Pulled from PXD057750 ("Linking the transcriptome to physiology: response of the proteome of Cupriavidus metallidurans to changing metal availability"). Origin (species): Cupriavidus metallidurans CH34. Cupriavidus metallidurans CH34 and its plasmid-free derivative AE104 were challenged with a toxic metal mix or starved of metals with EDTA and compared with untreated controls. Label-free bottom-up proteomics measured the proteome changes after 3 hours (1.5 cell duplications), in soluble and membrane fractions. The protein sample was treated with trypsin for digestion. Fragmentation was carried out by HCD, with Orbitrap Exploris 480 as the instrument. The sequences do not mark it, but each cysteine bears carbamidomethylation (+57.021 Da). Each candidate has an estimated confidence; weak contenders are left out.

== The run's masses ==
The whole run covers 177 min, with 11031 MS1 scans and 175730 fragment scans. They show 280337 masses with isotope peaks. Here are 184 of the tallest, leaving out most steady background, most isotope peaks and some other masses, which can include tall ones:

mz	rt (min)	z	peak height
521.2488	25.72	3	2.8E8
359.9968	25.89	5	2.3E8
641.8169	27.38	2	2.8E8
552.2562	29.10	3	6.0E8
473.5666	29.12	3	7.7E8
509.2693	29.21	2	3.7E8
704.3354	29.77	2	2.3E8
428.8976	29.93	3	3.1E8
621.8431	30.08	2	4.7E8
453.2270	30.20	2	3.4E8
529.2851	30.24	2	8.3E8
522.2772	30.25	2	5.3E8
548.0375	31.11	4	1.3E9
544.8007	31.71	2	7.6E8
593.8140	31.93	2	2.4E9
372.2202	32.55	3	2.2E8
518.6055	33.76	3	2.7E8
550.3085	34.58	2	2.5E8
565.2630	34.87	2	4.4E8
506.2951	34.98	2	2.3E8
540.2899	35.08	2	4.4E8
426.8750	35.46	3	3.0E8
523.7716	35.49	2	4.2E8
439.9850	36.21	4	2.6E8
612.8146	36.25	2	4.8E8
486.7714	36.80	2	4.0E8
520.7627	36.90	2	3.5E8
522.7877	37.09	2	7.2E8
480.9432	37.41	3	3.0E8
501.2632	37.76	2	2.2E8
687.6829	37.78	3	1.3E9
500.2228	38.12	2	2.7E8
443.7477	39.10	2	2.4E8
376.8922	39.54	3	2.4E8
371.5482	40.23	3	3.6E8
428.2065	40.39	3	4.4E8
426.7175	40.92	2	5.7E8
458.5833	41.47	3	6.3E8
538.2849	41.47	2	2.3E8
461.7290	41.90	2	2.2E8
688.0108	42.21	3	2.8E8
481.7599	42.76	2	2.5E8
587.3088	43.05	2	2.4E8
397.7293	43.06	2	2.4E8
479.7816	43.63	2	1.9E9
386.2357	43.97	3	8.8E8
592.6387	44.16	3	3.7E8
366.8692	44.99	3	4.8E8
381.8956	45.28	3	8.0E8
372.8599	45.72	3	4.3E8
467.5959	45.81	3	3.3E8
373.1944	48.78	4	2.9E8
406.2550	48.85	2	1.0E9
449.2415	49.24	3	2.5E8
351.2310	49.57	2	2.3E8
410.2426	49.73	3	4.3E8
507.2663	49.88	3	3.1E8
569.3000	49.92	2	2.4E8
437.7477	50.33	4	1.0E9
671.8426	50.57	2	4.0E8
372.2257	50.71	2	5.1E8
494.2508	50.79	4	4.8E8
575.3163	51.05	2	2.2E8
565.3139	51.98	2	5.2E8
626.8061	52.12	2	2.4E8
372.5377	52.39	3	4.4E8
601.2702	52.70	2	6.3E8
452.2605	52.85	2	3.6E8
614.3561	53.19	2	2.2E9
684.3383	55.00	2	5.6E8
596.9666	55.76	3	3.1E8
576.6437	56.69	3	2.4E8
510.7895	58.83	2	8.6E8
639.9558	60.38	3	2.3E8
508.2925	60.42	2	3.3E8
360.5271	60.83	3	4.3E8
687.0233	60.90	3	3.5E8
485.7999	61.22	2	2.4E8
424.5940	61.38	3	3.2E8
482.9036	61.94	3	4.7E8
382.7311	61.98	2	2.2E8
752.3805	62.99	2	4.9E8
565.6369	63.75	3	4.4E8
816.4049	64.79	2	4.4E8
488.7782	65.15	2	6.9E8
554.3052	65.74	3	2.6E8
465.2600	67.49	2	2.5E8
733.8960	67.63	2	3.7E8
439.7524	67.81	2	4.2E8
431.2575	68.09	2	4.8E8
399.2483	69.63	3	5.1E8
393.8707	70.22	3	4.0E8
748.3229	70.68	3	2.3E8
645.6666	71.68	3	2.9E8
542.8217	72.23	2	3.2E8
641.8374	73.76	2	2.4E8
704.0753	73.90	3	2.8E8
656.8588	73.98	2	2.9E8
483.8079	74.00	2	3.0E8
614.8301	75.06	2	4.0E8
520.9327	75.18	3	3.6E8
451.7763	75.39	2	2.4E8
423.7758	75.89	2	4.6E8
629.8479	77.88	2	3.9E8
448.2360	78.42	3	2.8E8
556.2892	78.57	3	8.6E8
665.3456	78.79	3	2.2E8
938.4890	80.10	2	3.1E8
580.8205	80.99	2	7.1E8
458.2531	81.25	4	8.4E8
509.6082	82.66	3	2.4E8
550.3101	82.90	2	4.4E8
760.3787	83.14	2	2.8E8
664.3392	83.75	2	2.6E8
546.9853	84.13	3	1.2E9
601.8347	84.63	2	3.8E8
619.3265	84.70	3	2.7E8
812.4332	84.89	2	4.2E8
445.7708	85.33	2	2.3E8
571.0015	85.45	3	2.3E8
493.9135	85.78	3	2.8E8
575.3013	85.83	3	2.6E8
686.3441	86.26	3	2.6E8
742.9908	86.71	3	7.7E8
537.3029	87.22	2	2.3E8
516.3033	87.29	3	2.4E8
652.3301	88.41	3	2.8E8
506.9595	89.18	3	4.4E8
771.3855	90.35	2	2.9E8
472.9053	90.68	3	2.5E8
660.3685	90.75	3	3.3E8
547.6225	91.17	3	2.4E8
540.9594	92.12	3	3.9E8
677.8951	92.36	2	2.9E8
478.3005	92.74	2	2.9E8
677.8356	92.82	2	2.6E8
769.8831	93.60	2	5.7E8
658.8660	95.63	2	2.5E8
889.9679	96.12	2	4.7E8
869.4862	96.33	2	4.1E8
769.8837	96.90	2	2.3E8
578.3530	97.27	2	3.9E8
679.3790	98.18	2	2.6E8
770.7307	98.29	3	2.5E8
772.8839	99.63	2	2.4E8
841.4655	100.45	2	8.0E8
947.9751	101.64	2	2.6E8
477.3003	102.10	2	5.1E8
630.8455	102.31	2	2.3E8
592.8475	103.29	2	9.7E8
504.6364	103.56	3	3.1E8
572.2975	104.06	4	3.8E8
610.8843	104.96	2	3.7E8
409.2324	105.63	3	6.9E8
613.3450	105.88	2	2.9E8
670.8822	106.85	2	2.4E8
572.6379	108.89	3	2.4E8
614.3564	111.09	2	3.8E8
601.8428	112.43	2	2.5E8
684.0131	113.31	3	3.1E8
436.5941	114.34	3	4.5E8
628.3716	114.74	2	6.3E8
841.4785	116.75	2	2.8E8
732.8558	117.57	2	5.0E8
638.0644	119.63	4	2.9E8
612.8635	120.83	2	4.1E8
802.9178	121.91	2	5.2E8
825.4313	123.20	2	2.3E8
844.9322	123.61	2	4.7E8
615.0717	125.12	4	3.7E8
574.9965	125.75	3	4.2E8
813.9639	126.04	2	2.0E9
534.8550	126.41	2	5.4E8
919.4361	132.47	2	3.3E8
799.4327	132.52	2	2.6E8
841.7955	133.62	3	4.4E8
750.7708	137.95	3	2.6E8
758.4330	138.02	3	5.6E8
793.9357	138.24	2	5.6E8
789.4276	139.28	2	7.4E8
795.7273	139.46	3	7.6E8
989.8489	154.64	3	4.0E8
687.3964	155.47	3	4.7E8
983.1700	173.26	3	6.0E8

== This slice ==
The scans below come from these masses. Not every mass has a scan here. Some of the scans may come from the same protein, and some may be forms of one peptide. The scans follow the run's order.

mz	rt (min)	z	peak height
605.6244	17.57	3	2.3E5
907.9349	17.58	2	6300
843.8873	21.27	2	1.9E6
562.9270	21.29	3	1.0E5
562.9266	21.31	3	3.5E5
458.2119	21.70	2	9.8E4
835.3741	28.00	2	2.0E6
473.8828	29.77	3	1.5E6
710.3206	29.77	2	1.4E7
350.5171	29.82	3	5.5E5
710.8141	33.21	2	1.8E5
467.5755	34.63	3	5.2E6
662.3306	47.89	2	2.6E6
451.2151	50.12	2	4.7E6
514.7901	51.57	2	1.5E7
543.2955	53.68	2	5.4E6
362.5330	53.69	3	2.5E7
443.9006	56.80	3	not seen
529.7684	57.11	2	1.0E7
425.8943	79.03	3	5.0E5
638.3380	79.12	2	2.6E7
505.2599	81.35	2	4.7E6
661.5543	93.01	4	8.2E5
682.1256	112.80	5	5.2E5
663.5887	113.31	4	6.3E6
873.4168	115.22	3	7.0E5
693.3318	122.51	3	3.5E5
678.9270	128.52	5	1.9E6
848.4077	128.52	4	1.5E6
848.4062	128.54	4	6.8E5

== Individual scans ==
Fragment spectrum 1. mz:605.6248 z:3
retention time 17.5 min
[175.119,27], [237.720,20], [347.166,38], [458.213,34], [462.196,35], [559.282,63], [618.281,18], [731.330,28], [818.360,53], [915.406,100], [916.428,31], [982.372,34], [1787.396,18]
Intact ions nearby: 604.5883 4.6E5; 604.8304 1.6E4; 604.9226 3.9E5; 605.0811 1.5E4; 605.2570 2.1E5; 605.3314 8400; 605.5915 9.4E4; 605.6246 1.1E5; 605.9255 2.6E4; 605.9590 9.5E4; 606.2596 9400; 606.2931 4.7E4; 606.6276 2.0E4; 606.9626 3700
Fragment ions: y(1) 175.119, y(5) 559.282, y(7) 731.330, y(8) 818.360, y(9) 915.406, y(9)++ 458.213
Leading candidate: KQGAQASASAPSGDSPAER (fairly high)

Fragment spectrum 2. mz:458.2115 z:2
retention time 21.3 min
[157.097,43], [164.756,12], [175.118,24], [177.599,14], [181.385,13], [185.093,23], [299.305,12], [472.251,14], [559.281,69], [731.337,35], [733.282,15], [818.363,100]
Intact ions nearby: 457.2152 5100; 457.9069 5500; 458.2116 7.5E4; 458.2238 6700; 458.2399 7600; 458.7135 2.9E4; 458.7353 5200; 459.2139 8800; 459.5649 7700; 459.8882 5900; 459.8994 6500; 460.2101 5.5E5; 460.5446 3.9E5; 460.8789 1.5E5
Relative to scan 1, this peptide measures about 899.44 Da lighter. The peaks in common include scan 1's y(1), y(5), y(7) and y(8).
Fragment ions: y(1) 175.118, y(4) 472.251, y(5) 559.281, y(7) 731.337, y(8) 818.363, b(2) 185.093, a(2) 157.097
Leading candidate: PSGDSPAER (high)

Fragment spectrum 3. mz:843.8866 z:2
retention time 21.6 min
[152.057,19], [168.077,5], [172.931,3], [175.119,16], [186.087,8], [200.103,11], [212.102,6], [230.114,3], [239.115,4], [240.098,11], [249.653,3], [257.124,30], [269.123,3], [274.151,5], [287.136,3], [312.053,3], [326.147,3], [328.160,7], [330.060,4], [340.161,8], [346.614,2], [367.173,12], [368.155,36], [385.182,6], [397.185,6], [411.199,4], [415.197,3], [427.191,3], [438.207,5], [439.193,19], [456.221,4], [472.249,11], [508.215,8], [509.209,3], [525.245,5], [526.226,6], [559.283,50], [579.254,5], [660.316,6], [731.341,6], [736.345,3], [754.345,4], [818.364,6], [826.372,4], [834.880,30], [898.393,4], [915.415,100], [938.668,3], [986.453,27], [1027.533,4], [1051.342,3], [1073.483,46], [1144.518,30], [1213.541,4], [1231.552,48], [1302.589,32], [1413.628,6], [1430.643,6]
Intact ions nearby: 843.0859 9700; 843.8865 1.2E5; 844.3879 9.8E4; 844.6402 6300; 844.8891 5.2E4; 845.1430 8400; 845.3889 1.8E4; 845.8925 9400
Relative to scan 1, this peptide measures about 128.09 Da lighter. Shared peaks include that scan's y(1), y(5), y(8) and y(9).
Fragment ions: y(1) 175.119, y(4) 472.249, y(5) 559.283, y(8) 818.364, y(9) 915.415, y(10) 986.453, y(11) 1073.483, y(12) 1144.518, y(13) 1231.552, y(14) 1302.589, y(15) 1430.643, b(2) 186.087, b(3) 257.124, b(4) 385.182, b(5) 456.221, y(2)-NH3 287.136, y(9)-NH3 898.393, y(13)-H2O 1213.541, y(15)-NH3 1413.628, b(2)-H2O 168.077, b(3)-H2O 239.115, b(3)-NH3 240.098, b(4)-H2O 367.173, b(4)-NH3 368.155, b(5)-H2O 438.207, b(5)-NH3 439.193, b(6)-H2O 525.245, b(6)-NH3 526.226, b(9)-H2O 754.345, p-H2O++ 834.880, int. AQ 200.103, int. ASA-H2O 212.102, int. ASA 230.114, int. GAQA 328.160
Leading candidate: QGAQASASAPSGDSPAER (high)

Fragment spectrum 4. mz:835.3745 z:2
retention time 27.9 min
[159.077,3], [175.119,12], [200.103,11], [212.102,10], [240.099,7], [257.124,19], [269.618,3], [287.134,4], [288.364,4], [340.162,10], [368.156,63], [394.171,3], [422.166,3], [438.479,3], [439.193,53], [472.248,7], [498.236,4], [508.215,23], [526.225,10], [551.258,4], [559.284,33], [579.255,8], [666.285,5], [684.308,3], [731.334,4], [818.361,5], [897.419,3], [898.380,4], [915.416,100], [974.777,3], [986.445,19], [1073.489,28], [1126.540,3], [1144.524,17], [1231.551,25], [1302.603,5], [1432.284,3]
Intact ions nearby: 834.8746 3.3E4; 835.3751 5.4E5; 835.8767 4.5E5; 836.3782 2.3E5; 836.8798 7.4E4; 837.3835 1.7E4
Against scan 3, this peptide measures about 17.02 Da lighter. Recurring here: that scan's y(5), y(8), y(9), y(10), y(11), y(12), y(13) and y(14). Shifted by that mass: that scan's b(3) to 240.099, b(4) to 368.156, b(5) to 439.193.
Fragment ions: y(1) 175.119, y(4) 472.248, y(5) 559.284, y(7) 731.334, y(8) 818.361, y(9) 915.416, y(10) 986.445, y(11) 1073.489, y(12) 1144.524, y(13) 1231.551, y(14) 1302.603, b(3) 240.099, b(4) 368.156, b(5) 439.193, b(6) 526.225, y(2)-NH3 287.134, y(9)-H2O 897.419, y(9)-NH3 898.380, b(5)-NH3 422.166, b(6)-H2O 508.215, b(7)-H2O 579.255, b(8)-H2O 666.285, a(3) 212.102, a(4) 340.162, int. AS 159.077, int. AQ 200.103, int. GAQ 257.124
Leading candidate: (pyro)-QGAQASASAPSGDSPAER (high)

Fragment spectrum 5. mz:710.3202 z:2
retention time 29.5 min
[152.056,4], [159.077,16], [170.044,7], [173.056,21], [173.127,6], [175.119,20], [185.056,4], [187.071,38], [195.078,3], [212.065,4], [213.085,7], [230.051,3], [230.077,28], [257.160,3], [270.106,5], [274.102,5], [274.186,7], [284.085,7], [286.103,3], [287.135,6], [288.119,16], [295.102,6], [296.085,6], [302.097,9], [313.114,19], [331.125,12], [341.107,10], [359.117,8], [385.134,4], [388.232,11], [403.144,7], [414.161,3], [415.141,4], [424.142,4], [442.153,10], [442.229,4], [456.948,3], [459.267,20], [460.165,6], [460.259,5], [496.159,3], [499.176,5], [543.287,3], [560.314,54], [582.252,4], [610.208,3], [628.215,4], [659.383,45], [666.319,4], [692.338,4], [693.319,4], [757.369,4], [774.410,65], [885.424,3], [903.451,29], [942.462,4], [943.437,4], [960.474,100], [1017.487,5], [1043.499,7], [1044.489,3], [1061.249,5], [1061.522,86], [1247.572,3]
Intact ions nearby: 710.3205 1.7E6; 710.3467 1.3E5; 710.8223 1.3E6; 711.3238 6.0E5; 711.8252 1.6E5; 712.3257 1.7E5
Fragment ions: y(1) 175.119, y(2) 274.186, y(3) 388.232, y(4) 459.267, y(5) 560.314, y(6) 659.383, y(7) 774.410, y(8) 903.451, y(9) 960.474, y(10) 1061.522, b(2) 173.056, b(3) 230.077, b(4) 359.117, b(5) 460.165, y(2)-NH3 257.160, y(5)-NH3 543.287, y(9)-H2O 942.462, y(10)-NH3 1044.489, b(3)-H2O 212.065, b(4)-H2O 341.107, b(5)-H2O 442.153, b(6)-H2O 499.176, b(7)-H2O 628.215, a(4) 331.125, int. TG 159.077, int. GE 187.071, int. GET-H2O 270.106, int. DGE-H2O 284.085, int. TAN 287.135, int. GET 288.119, int. DGE 302.097, int. DGET 403.144
Leading candidate: GDGETGEDVTANVR (high)

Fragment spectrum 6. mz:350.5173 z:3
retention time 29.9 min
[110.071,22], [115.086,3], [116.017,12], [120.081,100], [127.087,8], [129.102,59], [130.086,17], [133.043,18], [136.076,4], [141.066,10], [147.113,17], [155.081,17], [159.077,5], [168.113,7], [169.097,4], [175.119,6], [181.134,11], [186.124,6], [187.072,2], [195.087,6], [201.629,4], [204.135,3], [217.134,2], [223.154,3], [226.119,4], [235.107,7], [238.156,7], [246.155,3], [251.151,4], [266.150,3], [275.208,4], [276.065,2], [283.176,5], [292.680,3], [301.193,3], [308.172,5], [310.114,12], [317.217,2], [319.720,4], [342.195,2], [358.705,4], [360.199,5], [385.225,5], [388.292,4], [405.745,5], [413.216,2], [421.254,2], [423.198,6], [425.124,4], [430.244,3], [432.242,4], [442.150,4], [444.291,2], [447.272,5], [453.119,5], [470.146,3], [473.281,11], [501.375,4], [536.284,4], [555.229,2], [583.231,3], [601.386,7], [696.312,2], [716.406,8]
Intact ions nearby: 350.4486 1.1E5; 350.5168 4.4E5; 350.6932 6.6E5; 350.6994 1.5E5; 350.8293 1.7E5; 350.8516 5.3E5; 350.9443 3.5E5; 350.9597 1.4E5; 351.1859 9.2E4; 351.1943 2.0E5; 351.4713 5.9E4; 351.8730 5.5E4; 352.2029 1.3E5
Fragment ions: y(1) 175.119, y(2) 246.155, y(3) 360.199, y(4) 473.281, y(5) 601.386, y(5)++ 301.193, y(6) 716.406, y(6)++ 358.705, y(7)++ 432.242, b(2) 187.072, y(5)-NH3++ 292.680, a(2) 159.077, imm. F 120.081
Leading candidate: ADFDKLNAR (high)

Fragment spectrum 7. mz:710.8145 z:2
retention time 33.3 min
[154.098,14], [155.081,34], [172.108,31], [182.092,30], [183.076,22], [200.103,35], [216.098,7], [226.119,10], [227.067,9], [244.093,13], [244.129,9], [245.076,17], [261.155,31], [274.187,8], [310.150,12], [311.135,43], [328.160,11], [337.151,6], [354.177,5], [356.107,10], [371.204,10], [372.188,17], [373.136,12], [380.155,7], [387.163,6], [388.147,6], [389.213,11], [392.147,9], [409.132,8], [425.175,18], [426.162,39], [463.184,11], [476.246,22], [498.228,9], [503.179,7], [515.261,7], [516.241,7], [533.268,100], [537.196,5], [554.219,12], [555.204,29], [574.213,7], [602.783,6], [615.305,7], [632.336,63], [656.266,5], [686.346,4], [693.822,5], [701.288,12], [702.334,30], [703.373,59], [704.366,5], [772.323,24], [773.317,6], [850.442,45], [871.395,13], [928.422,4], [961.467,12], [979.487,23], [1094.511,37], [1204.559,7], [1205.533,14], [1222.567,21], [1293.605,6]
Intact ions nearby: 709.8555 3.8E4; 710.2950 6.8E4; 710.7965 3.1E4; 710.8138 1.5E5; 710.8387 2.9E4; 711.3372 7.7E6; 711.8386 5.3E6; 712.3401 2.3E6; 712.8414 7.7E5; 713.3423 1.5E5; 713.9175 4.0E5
Fragment ions: y(2) 274.187, y(3) 389.213, y(9) 961.467, y(3)-H2O 371.204, y(3)-NH3 372.188
Leading candidate: GDGETGEDVTAN(deam)VR (very low)

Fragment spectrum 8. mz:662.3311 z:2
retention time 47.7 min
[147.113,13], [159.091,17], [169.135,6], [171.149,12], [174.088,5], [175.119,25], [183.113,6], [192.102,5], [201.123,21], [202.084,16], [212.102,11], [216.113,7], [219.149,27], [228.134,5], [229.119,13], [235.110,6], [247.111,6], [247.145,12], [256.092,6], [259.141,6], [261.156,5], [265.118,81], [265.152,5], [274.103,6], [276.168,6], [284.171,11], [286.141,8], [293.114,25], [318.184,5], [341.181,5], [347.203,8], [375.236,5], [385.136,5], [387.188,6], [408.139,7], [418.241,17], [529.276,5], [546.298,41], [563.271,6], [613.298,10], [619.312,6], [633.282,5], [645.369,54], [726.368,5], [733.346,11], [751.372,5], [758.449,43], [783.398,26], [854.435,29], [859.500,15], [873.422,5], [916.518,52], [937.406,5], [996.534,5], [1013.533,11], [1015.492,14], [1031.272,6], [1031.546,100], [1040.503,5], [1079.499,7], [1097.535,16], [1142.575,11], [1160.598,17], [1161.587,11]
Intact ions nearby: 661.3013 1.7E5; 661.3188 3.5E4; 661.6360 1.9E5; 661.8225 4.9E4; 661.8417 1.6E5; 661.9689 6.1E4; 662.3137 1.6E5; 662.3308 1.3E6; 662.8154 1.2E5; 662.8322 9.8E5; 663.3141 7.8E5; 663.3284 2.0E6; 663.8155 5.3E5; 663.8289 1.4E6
Fragment ions: y(1) 175.119, y(2) 276.168, y(3) 347.203, y(4) 418.241, y(5) 546.298, y(6) 645.369, y(7) 758.449, y(8) 859.500, y(9) 916.518, y(10) 1031.546, y(11) 1160.598, b(2) 293.114, b(3) 408.139, y(2)-NH3 259.141, y(5)-NH3 529.276, y(10)-H2O 1013.533, y(11)-H2O 1142.575, a(2) 265.118, int. VQ 228.134, int. N(deam)GT-H2O 256.092, int. N(deam)GT 274.103, int. N(deam)GTL 387.188
Leading candidate: YEN(deam)GTLVQAATR (high)

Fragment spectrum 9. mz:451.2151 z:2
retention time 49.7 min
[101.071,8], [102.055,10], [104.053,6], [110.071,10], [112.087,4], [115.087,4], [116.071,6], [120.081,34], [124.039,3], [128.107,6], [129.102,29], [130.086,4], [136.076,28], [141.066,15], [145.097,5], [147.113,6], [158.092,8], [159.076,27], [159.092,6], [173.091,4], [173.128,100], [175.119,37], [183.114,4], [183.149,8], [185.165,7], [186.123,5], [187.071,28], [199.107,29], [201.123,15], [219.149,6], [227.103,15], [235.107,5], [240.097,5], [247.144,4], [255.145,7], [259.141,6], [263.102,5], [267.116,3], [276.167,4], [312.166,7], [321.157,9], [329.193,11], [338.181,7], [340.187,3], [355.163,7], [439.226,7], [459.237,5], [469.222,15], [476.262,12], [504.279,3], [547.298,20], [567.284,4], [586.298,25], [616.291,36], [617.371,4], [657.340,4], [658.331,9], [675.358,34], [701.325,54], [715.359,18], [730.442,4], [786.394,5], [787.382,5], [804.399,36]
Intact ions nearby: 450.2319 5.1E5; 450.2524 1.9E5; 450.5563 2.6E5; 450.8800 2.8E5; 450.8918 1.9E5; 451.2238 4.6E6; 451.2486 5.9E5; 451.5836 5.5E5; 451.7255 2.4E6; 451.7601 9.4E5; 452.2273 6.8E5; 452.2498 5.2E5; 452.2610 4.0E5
Fragment ions: y(1) 175.119, y(2) 338.181, y(3) 469.222, y(4) 616.291, y(5) 715.359, b(2) 187.071, y(1)-NH3 158.092, y(2)-NH3 321.157, a(2) 159.076, imm. E 102.055, imm. M 104.053, imm. R-NH3 112.087, imm. F 120.081, imm. Y 136.076
Leading candidate: GEVFMYR (high)

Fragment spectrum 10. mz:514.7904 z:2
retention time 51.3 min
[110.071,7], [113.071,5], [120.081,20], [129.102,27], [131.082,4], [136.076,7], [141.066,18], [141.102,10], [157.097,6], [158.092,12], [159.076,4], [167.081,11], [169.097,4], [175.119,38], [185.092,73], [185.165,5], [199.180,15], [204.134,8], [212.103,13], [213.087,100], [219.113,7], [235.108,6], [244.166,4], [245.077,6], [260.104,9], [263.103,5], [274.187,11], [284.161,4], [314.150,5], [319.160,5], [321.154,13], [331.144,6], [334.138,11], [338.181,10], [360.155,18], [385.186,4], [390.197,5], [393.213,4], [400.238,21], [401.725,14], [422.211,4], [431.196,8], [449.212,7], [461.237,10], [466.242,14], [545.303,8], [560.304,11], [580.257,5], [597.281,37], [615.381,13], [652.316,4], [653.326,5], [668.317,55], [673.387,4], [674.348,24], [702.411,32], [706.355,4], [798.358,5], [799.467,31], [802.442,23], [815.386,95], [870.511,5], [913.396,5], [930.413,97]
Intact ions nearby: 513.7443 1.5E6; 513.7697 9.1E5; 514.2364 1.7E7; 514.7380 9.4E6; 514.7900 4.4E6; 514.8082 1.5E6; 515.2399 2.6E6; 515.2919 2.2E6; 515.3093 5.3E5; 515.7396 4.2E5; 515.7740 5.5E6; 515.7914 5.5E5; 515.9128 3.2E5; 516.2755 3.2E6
Fragment ions: y(1) 175.119, y(2) 274.187, y(5) 615.381, y(6) 702.411, y(7) 799.467, y(7)++ 400.238, y(8) 870.511, b(2) 159.076, y(1)-NH3 158.092, b(2)-H2O 141.066, b(3)-H2O 212.103, a(2) 131.082
Leading candidate: GTAPSVLEVR (high)
Likely interfering peptide: PDFAMQYR/2 at m/z 514.24, with b(2) 213.087, y(2) 338.181, b(3) 360.155, y(3) 466.242, y(4) 597.281, y(5) 668.317, y(6) 815.386, y(7) 930.413

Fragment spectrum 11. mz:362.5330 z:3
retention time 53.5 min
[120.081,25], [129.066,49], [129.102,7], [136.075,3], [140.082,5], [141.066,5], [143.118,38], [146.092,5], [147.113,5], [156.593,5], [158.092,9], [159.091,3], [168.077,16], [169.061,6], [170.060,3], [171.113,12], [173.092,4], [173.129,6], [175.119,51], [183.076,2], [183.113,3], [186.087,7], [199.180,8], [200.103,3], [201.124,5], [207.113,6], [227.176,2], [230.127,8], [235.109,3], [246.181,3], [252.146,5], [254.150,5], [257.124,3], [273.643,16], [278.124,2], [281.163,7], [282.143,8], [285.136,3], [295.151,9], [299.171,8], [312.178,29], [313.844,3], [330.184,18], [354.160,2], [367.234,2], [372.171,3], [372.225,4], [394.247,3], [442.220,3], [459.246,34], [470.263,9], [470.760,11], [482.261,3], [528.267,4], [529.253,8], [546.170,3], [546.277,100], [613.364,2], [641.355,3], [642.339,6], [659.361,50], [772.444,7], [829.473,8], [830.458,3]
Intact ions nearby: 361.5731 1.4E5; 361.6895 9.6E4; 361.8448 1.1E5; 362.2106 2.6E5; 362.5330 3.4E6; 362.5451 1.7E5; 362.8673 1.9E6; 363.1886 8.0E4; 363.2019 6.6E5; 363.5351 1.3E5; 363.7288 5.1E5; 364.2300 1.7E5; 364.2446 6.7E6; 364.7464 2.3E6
Fragment ions: y(1) 175.119, y(2) 312.178, y(2)++ 156.593, y(3) 459.246, y(3)++ 230.127, y(4) 546.277, y(4)++ 273.643, y(5) 659.361, y(5)++ 330.184, y(6) 772.444, y(7) 829.473, b(2) 129.066, b(3) 257.124, y(1)-NH3 158.092, y(2)-NH3 295.151, y(3)-NH3 442.220, y(4)-H2O 528.267, y(4)-NH3 529.253, y(5)-H2O 641.355, y(5)-NH3 642.339, y(8)-H2O++ 470.263, int. GL-CO 143.118, int. GL 171.113, int. LS-CO 173.129, int. LS-H2O 183.113, int. QG 186.087, int. LL-CO 199.180, int. AQ 200.103, int. LS 201.124, int. SF-CO 207.113, int. LL 227.176, int. SF 235.109, int. FH 285.136, int. QGL 299.171, imm. F 120.081, y(8)-H2O++ isotope 470.760
Leading candidate: GAQGLLSFHR (high)

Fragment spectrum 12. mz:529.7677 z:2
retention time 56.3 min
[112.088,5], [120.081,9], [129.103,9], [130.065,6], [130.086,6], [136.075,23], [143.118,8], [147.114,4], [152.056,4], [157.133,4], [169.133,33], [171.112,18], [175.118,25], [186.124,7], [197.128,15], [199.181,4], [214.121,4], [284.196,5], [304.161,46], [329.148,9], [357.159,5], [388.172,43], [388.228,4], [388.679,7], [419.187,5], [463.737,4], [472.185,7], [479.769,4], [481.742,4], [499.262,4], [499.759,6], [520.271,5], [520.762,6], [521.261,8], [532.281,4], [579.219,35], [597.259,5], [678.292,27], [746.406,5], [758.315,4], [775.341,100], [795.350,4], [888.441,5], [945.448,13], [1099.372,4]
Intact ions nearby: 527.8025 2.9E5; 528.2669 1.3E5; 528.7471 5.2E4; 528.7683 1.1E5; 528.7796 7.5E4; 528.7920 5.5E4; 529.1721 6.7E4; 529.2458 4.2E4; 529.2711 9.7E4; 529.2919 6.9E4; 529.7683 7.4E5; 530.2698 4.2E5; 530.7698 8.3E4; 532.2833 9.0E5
Fragment ions: y(1) 175.118, y(2) 304.161, y(3) 419.187, y(4) 579.219, y(5) 678.292, y(6) 775.341, y(6)++ 388.172, y(8) 945.448, b(2) 171.112, b(3) 284.196, y(6)-NH3 758.315, a(2) 143.118, p-H2O++ 520.762, p-NH3++ 521.261, int. PV-CO 169.133, int. PV 197.128, int. PVC 357.159, int. PVCD 472.185, imm. R-NH3 112.088
Leading candidate: LGLPVCDER (high)

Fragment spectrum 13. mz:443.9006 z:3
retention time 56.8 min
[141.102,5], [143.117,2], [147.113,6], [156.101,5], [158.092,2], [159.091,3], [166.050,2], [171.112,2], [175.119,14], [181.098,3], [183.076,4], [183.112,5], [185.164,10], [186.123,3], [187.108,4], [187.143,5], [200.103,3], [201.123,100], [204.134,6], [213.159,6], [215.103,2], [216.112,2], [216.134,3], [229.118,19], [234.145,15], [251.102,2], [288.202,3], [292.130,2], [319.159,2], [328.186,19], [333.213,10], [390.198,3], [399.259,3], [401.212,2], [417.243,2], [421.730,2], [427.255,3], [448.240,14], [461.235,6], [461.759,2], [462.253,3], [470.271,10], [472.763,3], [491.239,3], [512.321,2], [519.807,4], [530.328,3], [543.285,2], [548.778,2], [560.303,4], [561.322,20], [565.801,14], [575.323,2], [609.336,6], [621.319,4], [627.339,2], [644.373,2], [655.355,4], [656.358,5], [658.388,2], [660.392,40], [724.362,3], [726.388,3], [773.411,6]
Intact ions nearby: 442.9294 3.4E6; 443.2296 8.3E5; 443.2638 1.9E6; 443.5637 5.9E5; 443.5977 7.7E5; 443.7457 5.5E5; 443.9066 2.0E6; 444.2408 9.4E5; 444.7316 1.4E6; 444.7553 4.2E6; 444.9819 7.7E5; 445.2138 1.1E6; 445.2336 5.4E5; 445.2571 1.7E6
Fragment ions: y(1) 175.119, y(3) 417.243, y(7)++ 472.763, y(8)++ 565.801, b(2) 200.103, b(5) 655.355, b(5)++ 328.186, y(1)-NH3 158.092, y(9)-NH3++ 621.319, b(2)-NH3 183.076, imm. W 159.091
Leading candidate: AQWLREELER (fairly high)
Likely interfering peptide: LGKEDLLVAADGK/3 at m/z 443.59, with y(1) 147.113, b(2) 171.112, y(2) 204.134, y(3) 319.159, y(4) 390.198, y(5) 461.235, y(6) 560.303, b(6) 656.358

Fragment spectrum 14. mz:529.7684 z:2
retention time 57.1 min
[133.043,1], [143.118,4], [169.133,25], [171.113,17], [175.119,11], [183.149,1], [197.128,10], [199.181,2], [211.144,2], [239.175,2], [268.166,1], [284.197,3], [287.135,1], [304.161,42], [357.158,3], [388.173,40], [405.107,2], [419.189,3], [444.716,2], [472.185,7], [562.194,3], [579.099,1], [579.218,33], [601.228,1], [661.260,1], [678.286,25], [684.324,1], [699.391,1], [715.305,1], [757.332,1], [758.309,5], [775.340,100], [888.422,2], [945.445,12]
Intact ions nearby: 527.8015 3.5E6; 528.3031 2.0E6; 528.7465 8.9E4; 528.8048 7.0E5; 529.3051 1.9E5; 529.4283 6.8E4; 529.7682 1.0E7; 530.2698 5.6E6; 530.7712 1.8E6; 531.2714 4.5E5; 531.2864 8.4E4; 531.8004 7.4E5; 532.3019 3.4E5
The same precursor as scan 12. Shared peaks include scan 12's y(1), y(2), y(3), y(4), y(5), y(6), y(6)++ and y(8).
Fragment ions: y(1) 175.119, y(2) 304.161, y(3) 419.189, y(4) 579.218, y(5) 678.286, y(6) 775.340, y(6)++ 388.173, y(7) 888.422, y(7)++ 444.716, y(8) 945.445, b(2) 171.113, b(3) 284.197, y(2)-NH3 287.135, y(4)-NH3 562.194, y(5)-NH3 661.260, y(6)-H2O 757.332, y(6)-NH3 758.309, a(2) 143.118, int. PV-CO 169.133, int. LP-CO 183.149, int. PV 197.128, int. LP 211.144, int. GLP 268.166, int. PVC 357.158, int. CDE 405.107, int. PVCD 472.185, int. PVCDE 601.228, imm. C(cam) 133.043
Leading candidate: LGLPVCDER (high)

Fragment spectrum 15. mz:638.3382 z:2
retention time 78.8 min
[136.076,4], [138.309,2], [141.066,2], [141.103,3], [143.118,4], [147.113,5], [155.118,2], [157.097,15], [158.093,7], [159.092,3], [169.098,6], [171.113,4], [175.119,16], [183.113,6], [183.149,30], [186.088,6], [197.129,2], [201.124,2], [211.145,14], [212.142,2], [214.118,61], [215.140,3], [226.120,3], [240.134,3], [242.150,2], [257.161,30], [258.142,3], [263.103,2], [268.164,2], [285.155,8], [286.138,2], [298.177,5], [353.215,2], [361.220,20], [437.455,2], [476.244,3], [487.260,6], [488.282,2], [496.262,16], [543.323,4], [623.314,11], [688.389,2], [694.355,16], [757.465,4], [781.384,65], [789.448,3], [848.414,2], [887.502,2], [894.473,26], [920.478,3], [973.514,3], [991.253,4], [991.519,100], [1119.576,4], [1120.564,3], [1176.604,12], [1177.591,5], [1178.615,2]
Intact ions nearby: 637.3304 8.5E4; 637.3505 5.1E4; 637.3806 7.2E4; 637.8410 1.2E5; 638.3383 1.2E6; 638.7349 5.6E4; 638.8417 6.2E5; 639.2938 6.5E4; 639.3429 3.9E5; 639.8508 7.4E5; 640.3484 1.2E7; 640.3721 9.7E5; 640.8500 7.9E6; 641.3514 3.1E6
Fragment ions: y(1) 175.119, y(3) 361.220, y(4) 476.244, y(5) 623.314, y(6) 694.355, y(7) 781.384, y(8) 894.473, y(9) 991.519, y(9)++ 496.262, y(11) 1119.576, y(12) 1176.604, b(2) 157.097, b(3) 214.118, b(4) 285.155, y(1)-NH3 158.093, y(2)-NH3 257.161, y(9)-H2O 973.514, y(9)-H2O++ 487.260, int. AP-CO 141.103, int. AP 169.098, int. LS-H2O 183.113, int. PL-CO 183.149, int. GGA 186.088, int. LS 201.124, int. PL 211.145, int. GAP 226.120, int. FD 263.103, int. PLS 298.177
Leading candidate: VGGAPLSAFDSVR (high)

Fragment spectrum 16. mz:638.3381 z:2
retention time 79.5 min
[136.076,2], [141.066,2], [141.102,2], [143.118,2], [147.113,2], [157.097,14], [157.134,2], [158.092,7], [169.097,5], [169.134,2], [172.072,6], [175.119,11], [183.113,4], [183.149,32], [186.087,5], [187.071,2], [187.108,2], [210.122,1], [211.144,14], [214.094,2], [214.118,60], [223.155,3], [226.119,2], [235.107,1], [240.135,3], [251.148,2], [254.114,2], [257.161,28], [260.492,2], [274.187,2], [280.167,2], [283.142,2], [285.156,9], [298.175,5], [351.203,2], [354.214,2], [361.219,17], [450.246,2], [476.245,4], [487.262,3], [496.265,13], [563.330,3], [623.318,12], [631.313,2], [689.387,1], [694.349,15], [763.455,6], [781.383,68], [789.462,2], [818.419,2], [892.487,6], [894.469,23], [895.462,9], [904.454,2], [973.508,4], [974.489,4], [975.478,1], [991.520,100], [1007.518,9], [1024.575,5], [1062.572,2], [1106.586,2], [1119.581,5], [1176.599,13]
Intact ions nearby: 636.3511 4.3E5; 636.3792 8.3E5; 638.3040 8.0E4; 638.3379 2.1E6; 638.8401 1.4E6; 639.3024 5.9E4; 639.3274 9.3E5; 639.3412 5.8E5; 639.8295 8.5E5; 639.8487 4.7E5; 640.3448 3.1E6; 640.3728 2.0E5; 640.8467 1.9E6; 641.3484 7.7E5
The same precursor as scan 15. Recurring here: that scan's y(5), y(6), y(7), y(8), y(9), y(9)++, y(11) and y(12).
Fragment ions: y(1) 175.119, y(2) 274.187, y(3) 361.219, y(4) 476.245, y(5) 623.318, y(6) 694.349, y(7) 781.383, y(8) 894.469, y(9) 991.520, y(9)++ 496.265, y(11) 1119.581, y(12) 1176.599, b(2) 157.097, b(3) 214.118, b(4) 285.156, y(1)-NH3 158.092, y(2)-NH3 257.161, y(9)-H2O 973.508, y(9)-NH3 974.489, y(9)-H2O++ 487.262, int. AP-CO 141.102, int. AP 169.097, int. PL-CO 183.149, int. GGA 186.087, int. SV 187.108, int. PL 211.144, int. GAP 226.119, int. PLS-H2O 280.167, int. GGAP 283.142, int. PLS 298.175
Leading candidate: VGGAPLSAFDSVR (high)

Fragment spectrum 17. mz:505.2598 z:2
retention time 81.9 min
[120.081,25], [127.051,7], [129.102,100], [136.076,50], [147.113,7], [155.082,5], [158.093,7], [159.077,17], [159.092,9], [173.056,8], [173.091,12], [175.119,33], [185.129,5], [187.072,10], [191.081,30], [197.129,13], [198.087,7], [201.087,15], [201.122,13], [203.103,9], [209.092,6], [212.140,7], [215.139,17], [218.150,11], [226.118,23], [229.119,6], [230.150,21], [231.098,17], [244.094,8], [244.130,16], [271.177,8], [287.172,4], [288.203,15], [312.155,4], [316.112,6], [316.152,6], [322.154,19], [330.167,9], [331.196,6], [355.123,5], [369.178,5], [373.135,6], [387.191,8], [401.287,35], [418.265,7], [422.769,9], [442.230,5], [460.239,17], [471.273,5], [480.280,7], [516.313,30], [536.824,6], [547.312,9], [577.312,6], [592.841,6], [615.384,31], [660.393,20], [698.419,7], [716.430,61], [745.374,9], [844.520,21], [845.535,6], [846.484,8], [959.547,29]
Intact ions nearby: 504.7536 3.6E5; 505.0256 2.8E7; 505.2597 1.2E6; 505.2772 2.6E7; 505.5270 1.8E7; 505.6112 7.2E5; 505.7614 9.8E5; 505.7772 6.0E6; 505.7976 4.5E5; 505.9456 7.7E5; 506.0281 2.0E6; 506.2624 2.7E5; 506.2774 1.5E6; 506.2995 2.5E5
Fragment ions: y(1) 175.119, y(2) 288.203, y(5) 577.312, y(1)-NH3 158.093, y(2)-NH3 271.177, imm. F 120.081
Leading candidate: FDGLAMSLR (low)

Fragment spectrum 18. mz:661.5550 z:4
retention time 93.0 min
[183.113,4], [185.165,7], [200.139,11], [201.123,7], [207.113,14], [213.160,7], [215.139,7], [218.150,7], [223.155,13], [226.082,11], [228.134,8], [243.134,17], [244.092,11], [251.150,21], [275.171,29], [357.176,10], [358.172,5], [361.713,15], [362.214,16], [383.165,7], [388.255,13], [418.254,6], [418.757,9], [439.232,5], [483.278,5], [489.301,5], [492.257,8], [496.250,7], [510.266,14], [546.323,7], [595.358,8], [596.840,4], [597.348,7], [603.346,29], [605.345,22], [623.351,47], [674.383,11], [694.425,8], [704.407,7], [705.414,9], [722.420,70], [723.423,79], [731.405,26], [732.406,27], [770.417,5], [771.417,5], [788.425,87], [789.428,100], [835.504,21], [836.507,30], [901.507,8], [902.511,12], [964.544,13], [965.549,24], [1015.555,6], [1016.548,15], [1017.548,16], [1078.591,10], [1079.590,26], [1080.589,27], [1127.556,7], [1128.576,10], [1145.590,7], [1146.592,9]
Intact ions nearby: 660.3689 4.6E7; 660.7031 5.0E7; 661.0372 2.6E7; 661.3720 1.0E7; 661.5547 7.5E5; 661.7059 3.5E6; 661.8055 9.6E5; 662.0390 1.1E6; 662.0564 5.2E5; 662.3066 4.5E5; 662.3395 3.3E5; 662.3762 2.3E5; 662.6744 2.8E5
Fragment ions: none
Leading candidate: unknown

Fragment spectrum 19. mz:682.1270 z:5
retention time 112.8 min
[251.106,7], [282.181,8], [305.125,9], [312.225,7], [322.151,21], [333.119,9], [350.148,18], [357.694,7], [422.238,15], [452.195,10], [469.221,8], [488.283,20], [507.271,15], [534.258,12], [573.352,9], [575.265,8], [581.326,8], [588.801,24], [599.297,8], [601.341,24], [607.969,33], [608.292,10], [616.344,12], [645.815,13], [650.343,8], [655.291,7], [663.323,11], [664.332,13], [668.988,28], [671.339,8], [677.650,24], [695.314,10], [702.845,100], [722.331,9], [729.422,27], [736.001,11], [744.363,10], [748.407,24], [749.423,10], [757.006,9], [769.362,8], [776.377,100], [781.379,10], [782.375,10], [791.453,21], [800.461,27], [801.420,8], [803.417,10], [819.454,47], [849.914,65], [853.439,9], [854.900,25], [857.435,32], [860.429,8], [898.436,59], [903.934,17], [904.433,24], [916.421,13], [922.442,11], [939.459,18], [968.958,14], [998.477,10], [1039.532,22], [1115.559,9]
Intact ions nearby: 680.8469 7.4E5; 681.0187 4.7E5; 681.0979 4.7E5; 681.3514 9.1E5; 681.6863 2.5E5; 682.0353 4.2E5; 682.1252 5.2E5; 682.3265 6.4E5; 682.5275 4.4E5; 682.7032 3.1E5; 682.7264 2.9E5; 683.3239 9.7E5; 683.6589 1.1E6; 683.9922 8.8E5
Fragment ions: y(4) 422.238, y(6) 650.343, y(7) 781.379, y(9) 939.459, y(14)++ 744.363, y(17)++ 903.934, y(21)+++ 757.006, b(5) 601.341, b(6) 748.407, b(7) 819.454, b(9) 1039.532, y(9)-NH3 922.442, a(5) 573.352, a(7) 791.453, y(17)++ isotope 904.433
Leading candidate: RPLSFFAYGVGEM(ox)EGFDRPGTHSAMLDGFAK (fairly high)

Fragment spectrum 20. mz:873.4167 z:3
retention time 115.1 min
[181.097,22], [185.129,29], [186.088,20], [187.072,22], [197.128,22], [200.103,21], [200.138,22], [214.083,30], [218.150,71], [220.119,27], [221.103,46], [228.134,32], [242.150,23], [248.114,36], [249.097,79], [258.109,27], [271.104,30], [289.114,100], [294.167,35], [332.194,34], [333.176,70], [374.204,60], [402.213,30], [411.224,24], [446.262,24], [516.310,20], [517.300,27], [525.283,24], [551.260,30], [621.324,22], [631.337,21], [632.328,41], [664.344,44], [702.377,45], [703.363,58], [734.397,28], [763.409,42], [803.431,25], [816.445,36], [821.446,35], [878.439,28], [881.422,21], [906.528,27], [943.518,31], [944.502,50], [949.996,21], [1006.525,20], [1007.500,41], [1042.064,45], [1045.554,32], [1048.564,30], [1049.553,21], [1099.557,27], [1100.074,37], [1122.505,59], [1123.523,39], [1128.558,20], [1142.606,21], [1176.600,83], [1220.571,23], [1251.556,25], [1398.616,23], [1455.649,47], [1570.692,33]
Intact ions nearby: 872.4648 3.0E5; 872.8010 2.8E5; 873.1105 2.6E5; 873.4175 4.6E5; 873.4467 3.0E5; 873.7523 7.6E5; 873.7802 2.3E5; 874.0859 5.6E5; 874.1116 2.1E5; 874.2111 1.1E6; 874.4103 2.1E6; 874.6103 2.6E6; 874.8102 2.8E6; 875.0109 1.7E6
Fragment ions: y(4) 551.260, y(5) 664.344, y(6) 763.409, y(7) 878.439, y(9) 1122.505, y(10) 1251.556, y(11) 1398.616, y(12) 1455.649, b(2) 294.167, b(5) 621.324, b(7) 821.446, b(7)++ 411.224, b(9) 1049.553, b(9)++ 525.283, b(7)-H2O 803.431, b(7)-H2O++ 402.213
Leading candidate: HRVPMLSLN(deam)NGFEDEDVINFDR (medium) / HRVPMLSLNN(deam)GFEDEDVINFDR (very low)

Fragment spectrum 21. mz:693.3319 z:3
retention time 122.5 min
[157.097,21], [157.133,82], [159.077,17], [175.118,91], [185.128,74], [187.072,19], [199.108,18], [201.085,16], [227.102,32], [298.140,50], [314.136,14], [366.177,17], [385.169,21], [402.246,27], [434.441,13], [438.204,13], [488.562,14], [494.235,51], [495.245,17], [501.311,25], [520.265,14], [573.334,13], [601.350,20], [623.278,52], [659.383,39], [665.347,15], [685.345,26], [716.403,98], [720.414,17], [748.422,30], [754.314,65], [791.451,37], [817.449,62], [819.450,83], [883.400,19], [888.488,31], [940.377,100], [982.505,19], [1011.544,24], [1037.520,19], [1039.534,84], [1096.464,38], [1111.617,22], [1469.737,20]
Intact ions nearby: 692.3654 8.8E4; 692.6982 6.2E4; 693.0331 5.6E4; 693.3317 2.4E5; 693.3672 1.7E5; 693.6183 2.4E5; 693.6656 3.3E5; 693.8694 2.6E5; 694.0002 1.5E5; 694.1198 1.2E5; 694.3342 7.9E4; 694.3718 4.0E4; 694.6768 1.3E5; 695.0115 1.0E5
Against scan 19, this peptide measures about 1328.62 Da lighter. The peaks in common include that scan's b(5), b(6), b(7) and b(9).
Fragment ions: y(1) 175.118, y(4) 494.235, y(5) 623.278, y(6) 754.314, y(8) 940.377, y(10) 1096.464, b(5) 601.350, b(6) 748.422, b(7) 819.450, b(8) 982.505, b(9) 1039.534, b(9)++ 520.265, a(6) 720.414, a(7) 791.451, a(9) 1011.544, int. GV 157.097, int. GE-CO 159.077, int. GE 187.072
Leading candidate: RPLSFFAYGVGEMEGFDR (high)

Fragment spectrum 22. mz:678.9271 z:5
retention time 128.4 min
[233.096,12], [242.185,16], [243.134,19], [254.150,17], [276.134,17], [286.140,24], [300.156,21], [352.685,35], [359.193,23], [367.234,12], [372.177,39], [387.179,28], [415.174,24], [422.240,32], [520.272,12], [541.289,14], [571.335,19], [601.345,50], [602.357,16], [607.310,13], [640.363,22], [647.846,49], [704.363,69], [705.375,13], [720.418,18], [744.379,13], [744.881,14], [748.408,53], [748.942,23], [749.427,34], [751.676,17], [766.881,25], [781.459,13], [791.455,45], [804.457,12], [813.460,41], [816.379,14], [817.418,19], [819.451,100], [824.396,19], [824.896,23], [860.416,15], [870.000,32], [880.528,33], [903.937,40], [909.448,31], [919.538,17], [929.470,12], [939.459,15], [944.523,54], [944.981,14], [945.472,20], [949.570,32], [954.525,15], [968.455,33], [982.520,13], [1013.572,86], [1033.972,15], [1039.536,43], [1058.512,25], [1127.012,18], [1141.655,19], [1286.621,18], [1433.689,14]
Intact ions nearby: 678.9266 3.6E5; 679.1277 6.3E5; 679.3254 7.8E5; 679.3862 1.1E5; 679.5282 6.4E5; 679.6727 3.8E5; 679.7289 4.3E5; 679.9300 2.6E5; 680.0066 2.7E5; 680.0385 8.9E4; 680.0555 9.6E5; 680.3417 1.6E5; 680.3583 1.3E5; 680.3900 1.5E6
Relative to scan 19, this peptide measures about 16.00 Da lighter. The peaks in common include that scan's b(5), b(6), b(7), b(9), y(4), y(9), y(14)++ and y(17)++. Moved by the same mass, divided by the ion's charge: that scan's y(21)+++ to 751.676.
Fragment ions: y(4) 422.240, y(9) 939.459, y(14)++ 744.379, y(17)++ 903.937, y(18)++ 968.455, y(19)++ 1033.972, y(21)++ 1127.012, y(21)+++ 751.676, b(5) 601.345, b(6) 748.408, b(7) 819.451, b(8) 982.520, b(9) 1039.536, b(9)++ 520.272, a(6) 720.418, a(7) 791.455, a(8) 954.525, int. GFA 276.134, int. VGE 286.140, y(14)++ isotope 744.881
Leading candidate: RPLSFFAYGVGEMEGFDRPGTHSAMLDGFAK (fairly high)

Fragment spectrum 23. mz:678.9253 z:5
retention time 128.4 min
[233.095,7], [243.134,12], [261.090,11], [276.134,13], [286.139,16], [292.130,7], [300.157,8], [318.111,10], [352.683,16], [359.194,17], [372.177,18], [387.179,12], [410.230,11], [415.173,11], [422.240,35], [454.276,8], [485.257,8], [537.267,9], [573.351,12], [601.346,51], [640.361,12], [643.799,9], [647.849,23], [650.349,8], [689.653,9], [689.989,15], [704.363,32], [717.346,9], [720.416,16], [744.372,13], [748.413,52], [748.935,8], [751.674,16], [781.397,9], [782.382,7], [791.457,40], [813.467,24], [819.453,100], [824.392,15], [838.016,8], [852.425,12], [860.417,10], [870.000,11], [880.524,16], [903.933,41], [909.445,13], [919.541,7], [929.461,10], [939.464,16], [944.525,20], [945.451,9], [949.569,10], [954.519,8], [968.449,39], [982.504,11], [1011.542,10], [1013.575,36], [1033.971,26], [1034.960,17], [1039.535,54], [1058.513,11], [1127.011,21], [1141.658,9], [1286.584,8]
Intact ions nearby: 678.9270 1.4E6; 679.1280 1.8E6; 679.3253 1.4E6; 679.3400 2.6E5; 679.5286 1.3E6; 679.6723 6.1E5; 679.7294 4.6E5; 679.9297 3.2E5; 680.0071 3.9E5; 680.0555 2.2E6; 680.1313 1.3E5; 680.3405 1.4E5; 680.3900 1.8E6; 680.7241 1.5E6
The same precursor as scan 22 and at about the same time. The peaks in common include scan 22's y(4), y(9), y(14)++, y(17)++, y(18)++, y(19)++, y(21)++ and y(21)+++.
Fragment ions: y(4) 422.240, y(5) 537.267, y(6) 650.349, y(7) 781.397, y(8) 852.425, y(9) 939.464, y(14)++ 744.372, y(17)++ 903.933, y(18)++ 968.449, y(19)++ 1033.971, y(19)+++ 689.653, y(21)++ 1127.011, y(21)+++ 751.674, y(24)++ 1286.584, b(4) 454.276, b(5) 601.346, b(6) 748.413, b(7) 819.453, b(7)++ 410.230, b(8) 982.504, b(9) 1039.535, a(5) 573.351, a(6) 720.416, a(7) 791.457, a(8) 954.519, a(9) 1011.542, int. EM-CO 233.095, int. EM 261.090, int. GFA 276.134, int. VGE 286.139, int. AYG 292.130, int. GEM 318.111, y(19)+++ isotope 689.989
Leading candidate: RPLSFFAYGVGEMEGFDRPGTHSAMLDGFAK (high)

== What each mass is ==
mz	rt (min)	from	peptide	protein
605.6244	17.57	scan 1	KQGAQASASAPSGDSPAER	ligA
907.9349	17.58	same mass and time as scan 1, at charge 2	KQGAQASASAPSGDSPAER	ligA
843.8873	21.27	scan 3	QGAQASASAPSGDSPAER	ligA
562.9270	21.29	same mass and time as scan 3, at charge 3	QGAQASASAPSGDSPAER	ligA
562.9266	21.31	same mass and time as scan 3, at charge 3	QGAQASASAPSGDSPAER	ligA
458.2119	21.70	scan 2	PSGDSPAER	ligA
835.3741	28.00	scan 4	(pyro)-QGAQASASAPSGDSPAER	ligA
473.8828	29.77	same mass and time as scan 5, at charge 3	GDGETGEDVTANVR	ligA
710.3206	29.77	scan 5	GDGETGEDVTANVR	ligA
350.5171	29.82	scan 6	ADFDKLNAR	ligA
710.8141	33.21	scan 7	GDGETGEDVTAN(deam)VR (only a guess)	ligA, if the peptide is right
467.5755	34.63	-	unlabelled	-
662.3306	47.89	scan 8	YEN(deam)GTLVQAATR	ligA
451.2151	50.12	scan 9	GEVFMYR	ligA
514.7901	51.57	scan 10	GTAPSVLEVR	ligA
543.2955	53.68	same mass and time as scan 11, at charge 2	GAQGLLSFHR	ligA
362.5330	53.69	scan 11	GAQGLLSFHR	ligA
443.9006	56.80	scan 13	AQWLREELER	ligA
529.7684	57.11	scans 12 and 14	LGLPVCDER	ligA
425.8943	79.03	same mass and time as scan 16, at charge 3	VGGAPLSAFDSVR	ligA
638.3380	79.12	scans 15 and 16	VGGAPLSAFDSVR	ligA
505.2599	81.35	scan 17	FDGLAMSLR (uncertain)	ligA, if the peptide is right
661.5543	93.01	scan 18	unlabelled	-
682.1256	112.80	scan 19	RPLSFFAYGVGEM(ox)EGFDRPGTHSAMLDGFAK	ligA
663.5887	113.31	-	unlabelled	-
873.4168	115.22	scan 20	HRVPMLSLN(deam)NGFEDEDVINFDR (uncertain)	ligA
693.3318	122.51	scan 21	RPLSFFAYGVGEMEGFDR	ligA
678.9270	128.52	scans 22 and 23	RPLSFFAYGVGEMEGFDRPGTHSAMLDGFAK	ligA
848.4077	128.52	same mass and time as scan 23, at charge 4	RPLSFFAYGVGEMEGFDRPGTHSAMLDGFAK	ligA
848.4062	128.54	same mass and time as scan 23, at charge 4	RPLSFFAYGVGEMEGFDRPGTHSAMLDGFAK	ligA

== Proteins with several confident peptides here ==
- Scans 1, 2, 3, 4, 5, 6, 8, 9, 10, 11, 12, 13, 14, 15, 16, 19, 20, 21, 22 and 23: 15 peptides of DNA ligase (ligA, Q1LNG5). These scans cover residues 5-33, 78-112, 174-199, 210-235, 266-305 and 310-319 of its 721 residues. Scans 7 and 17 may belong here too.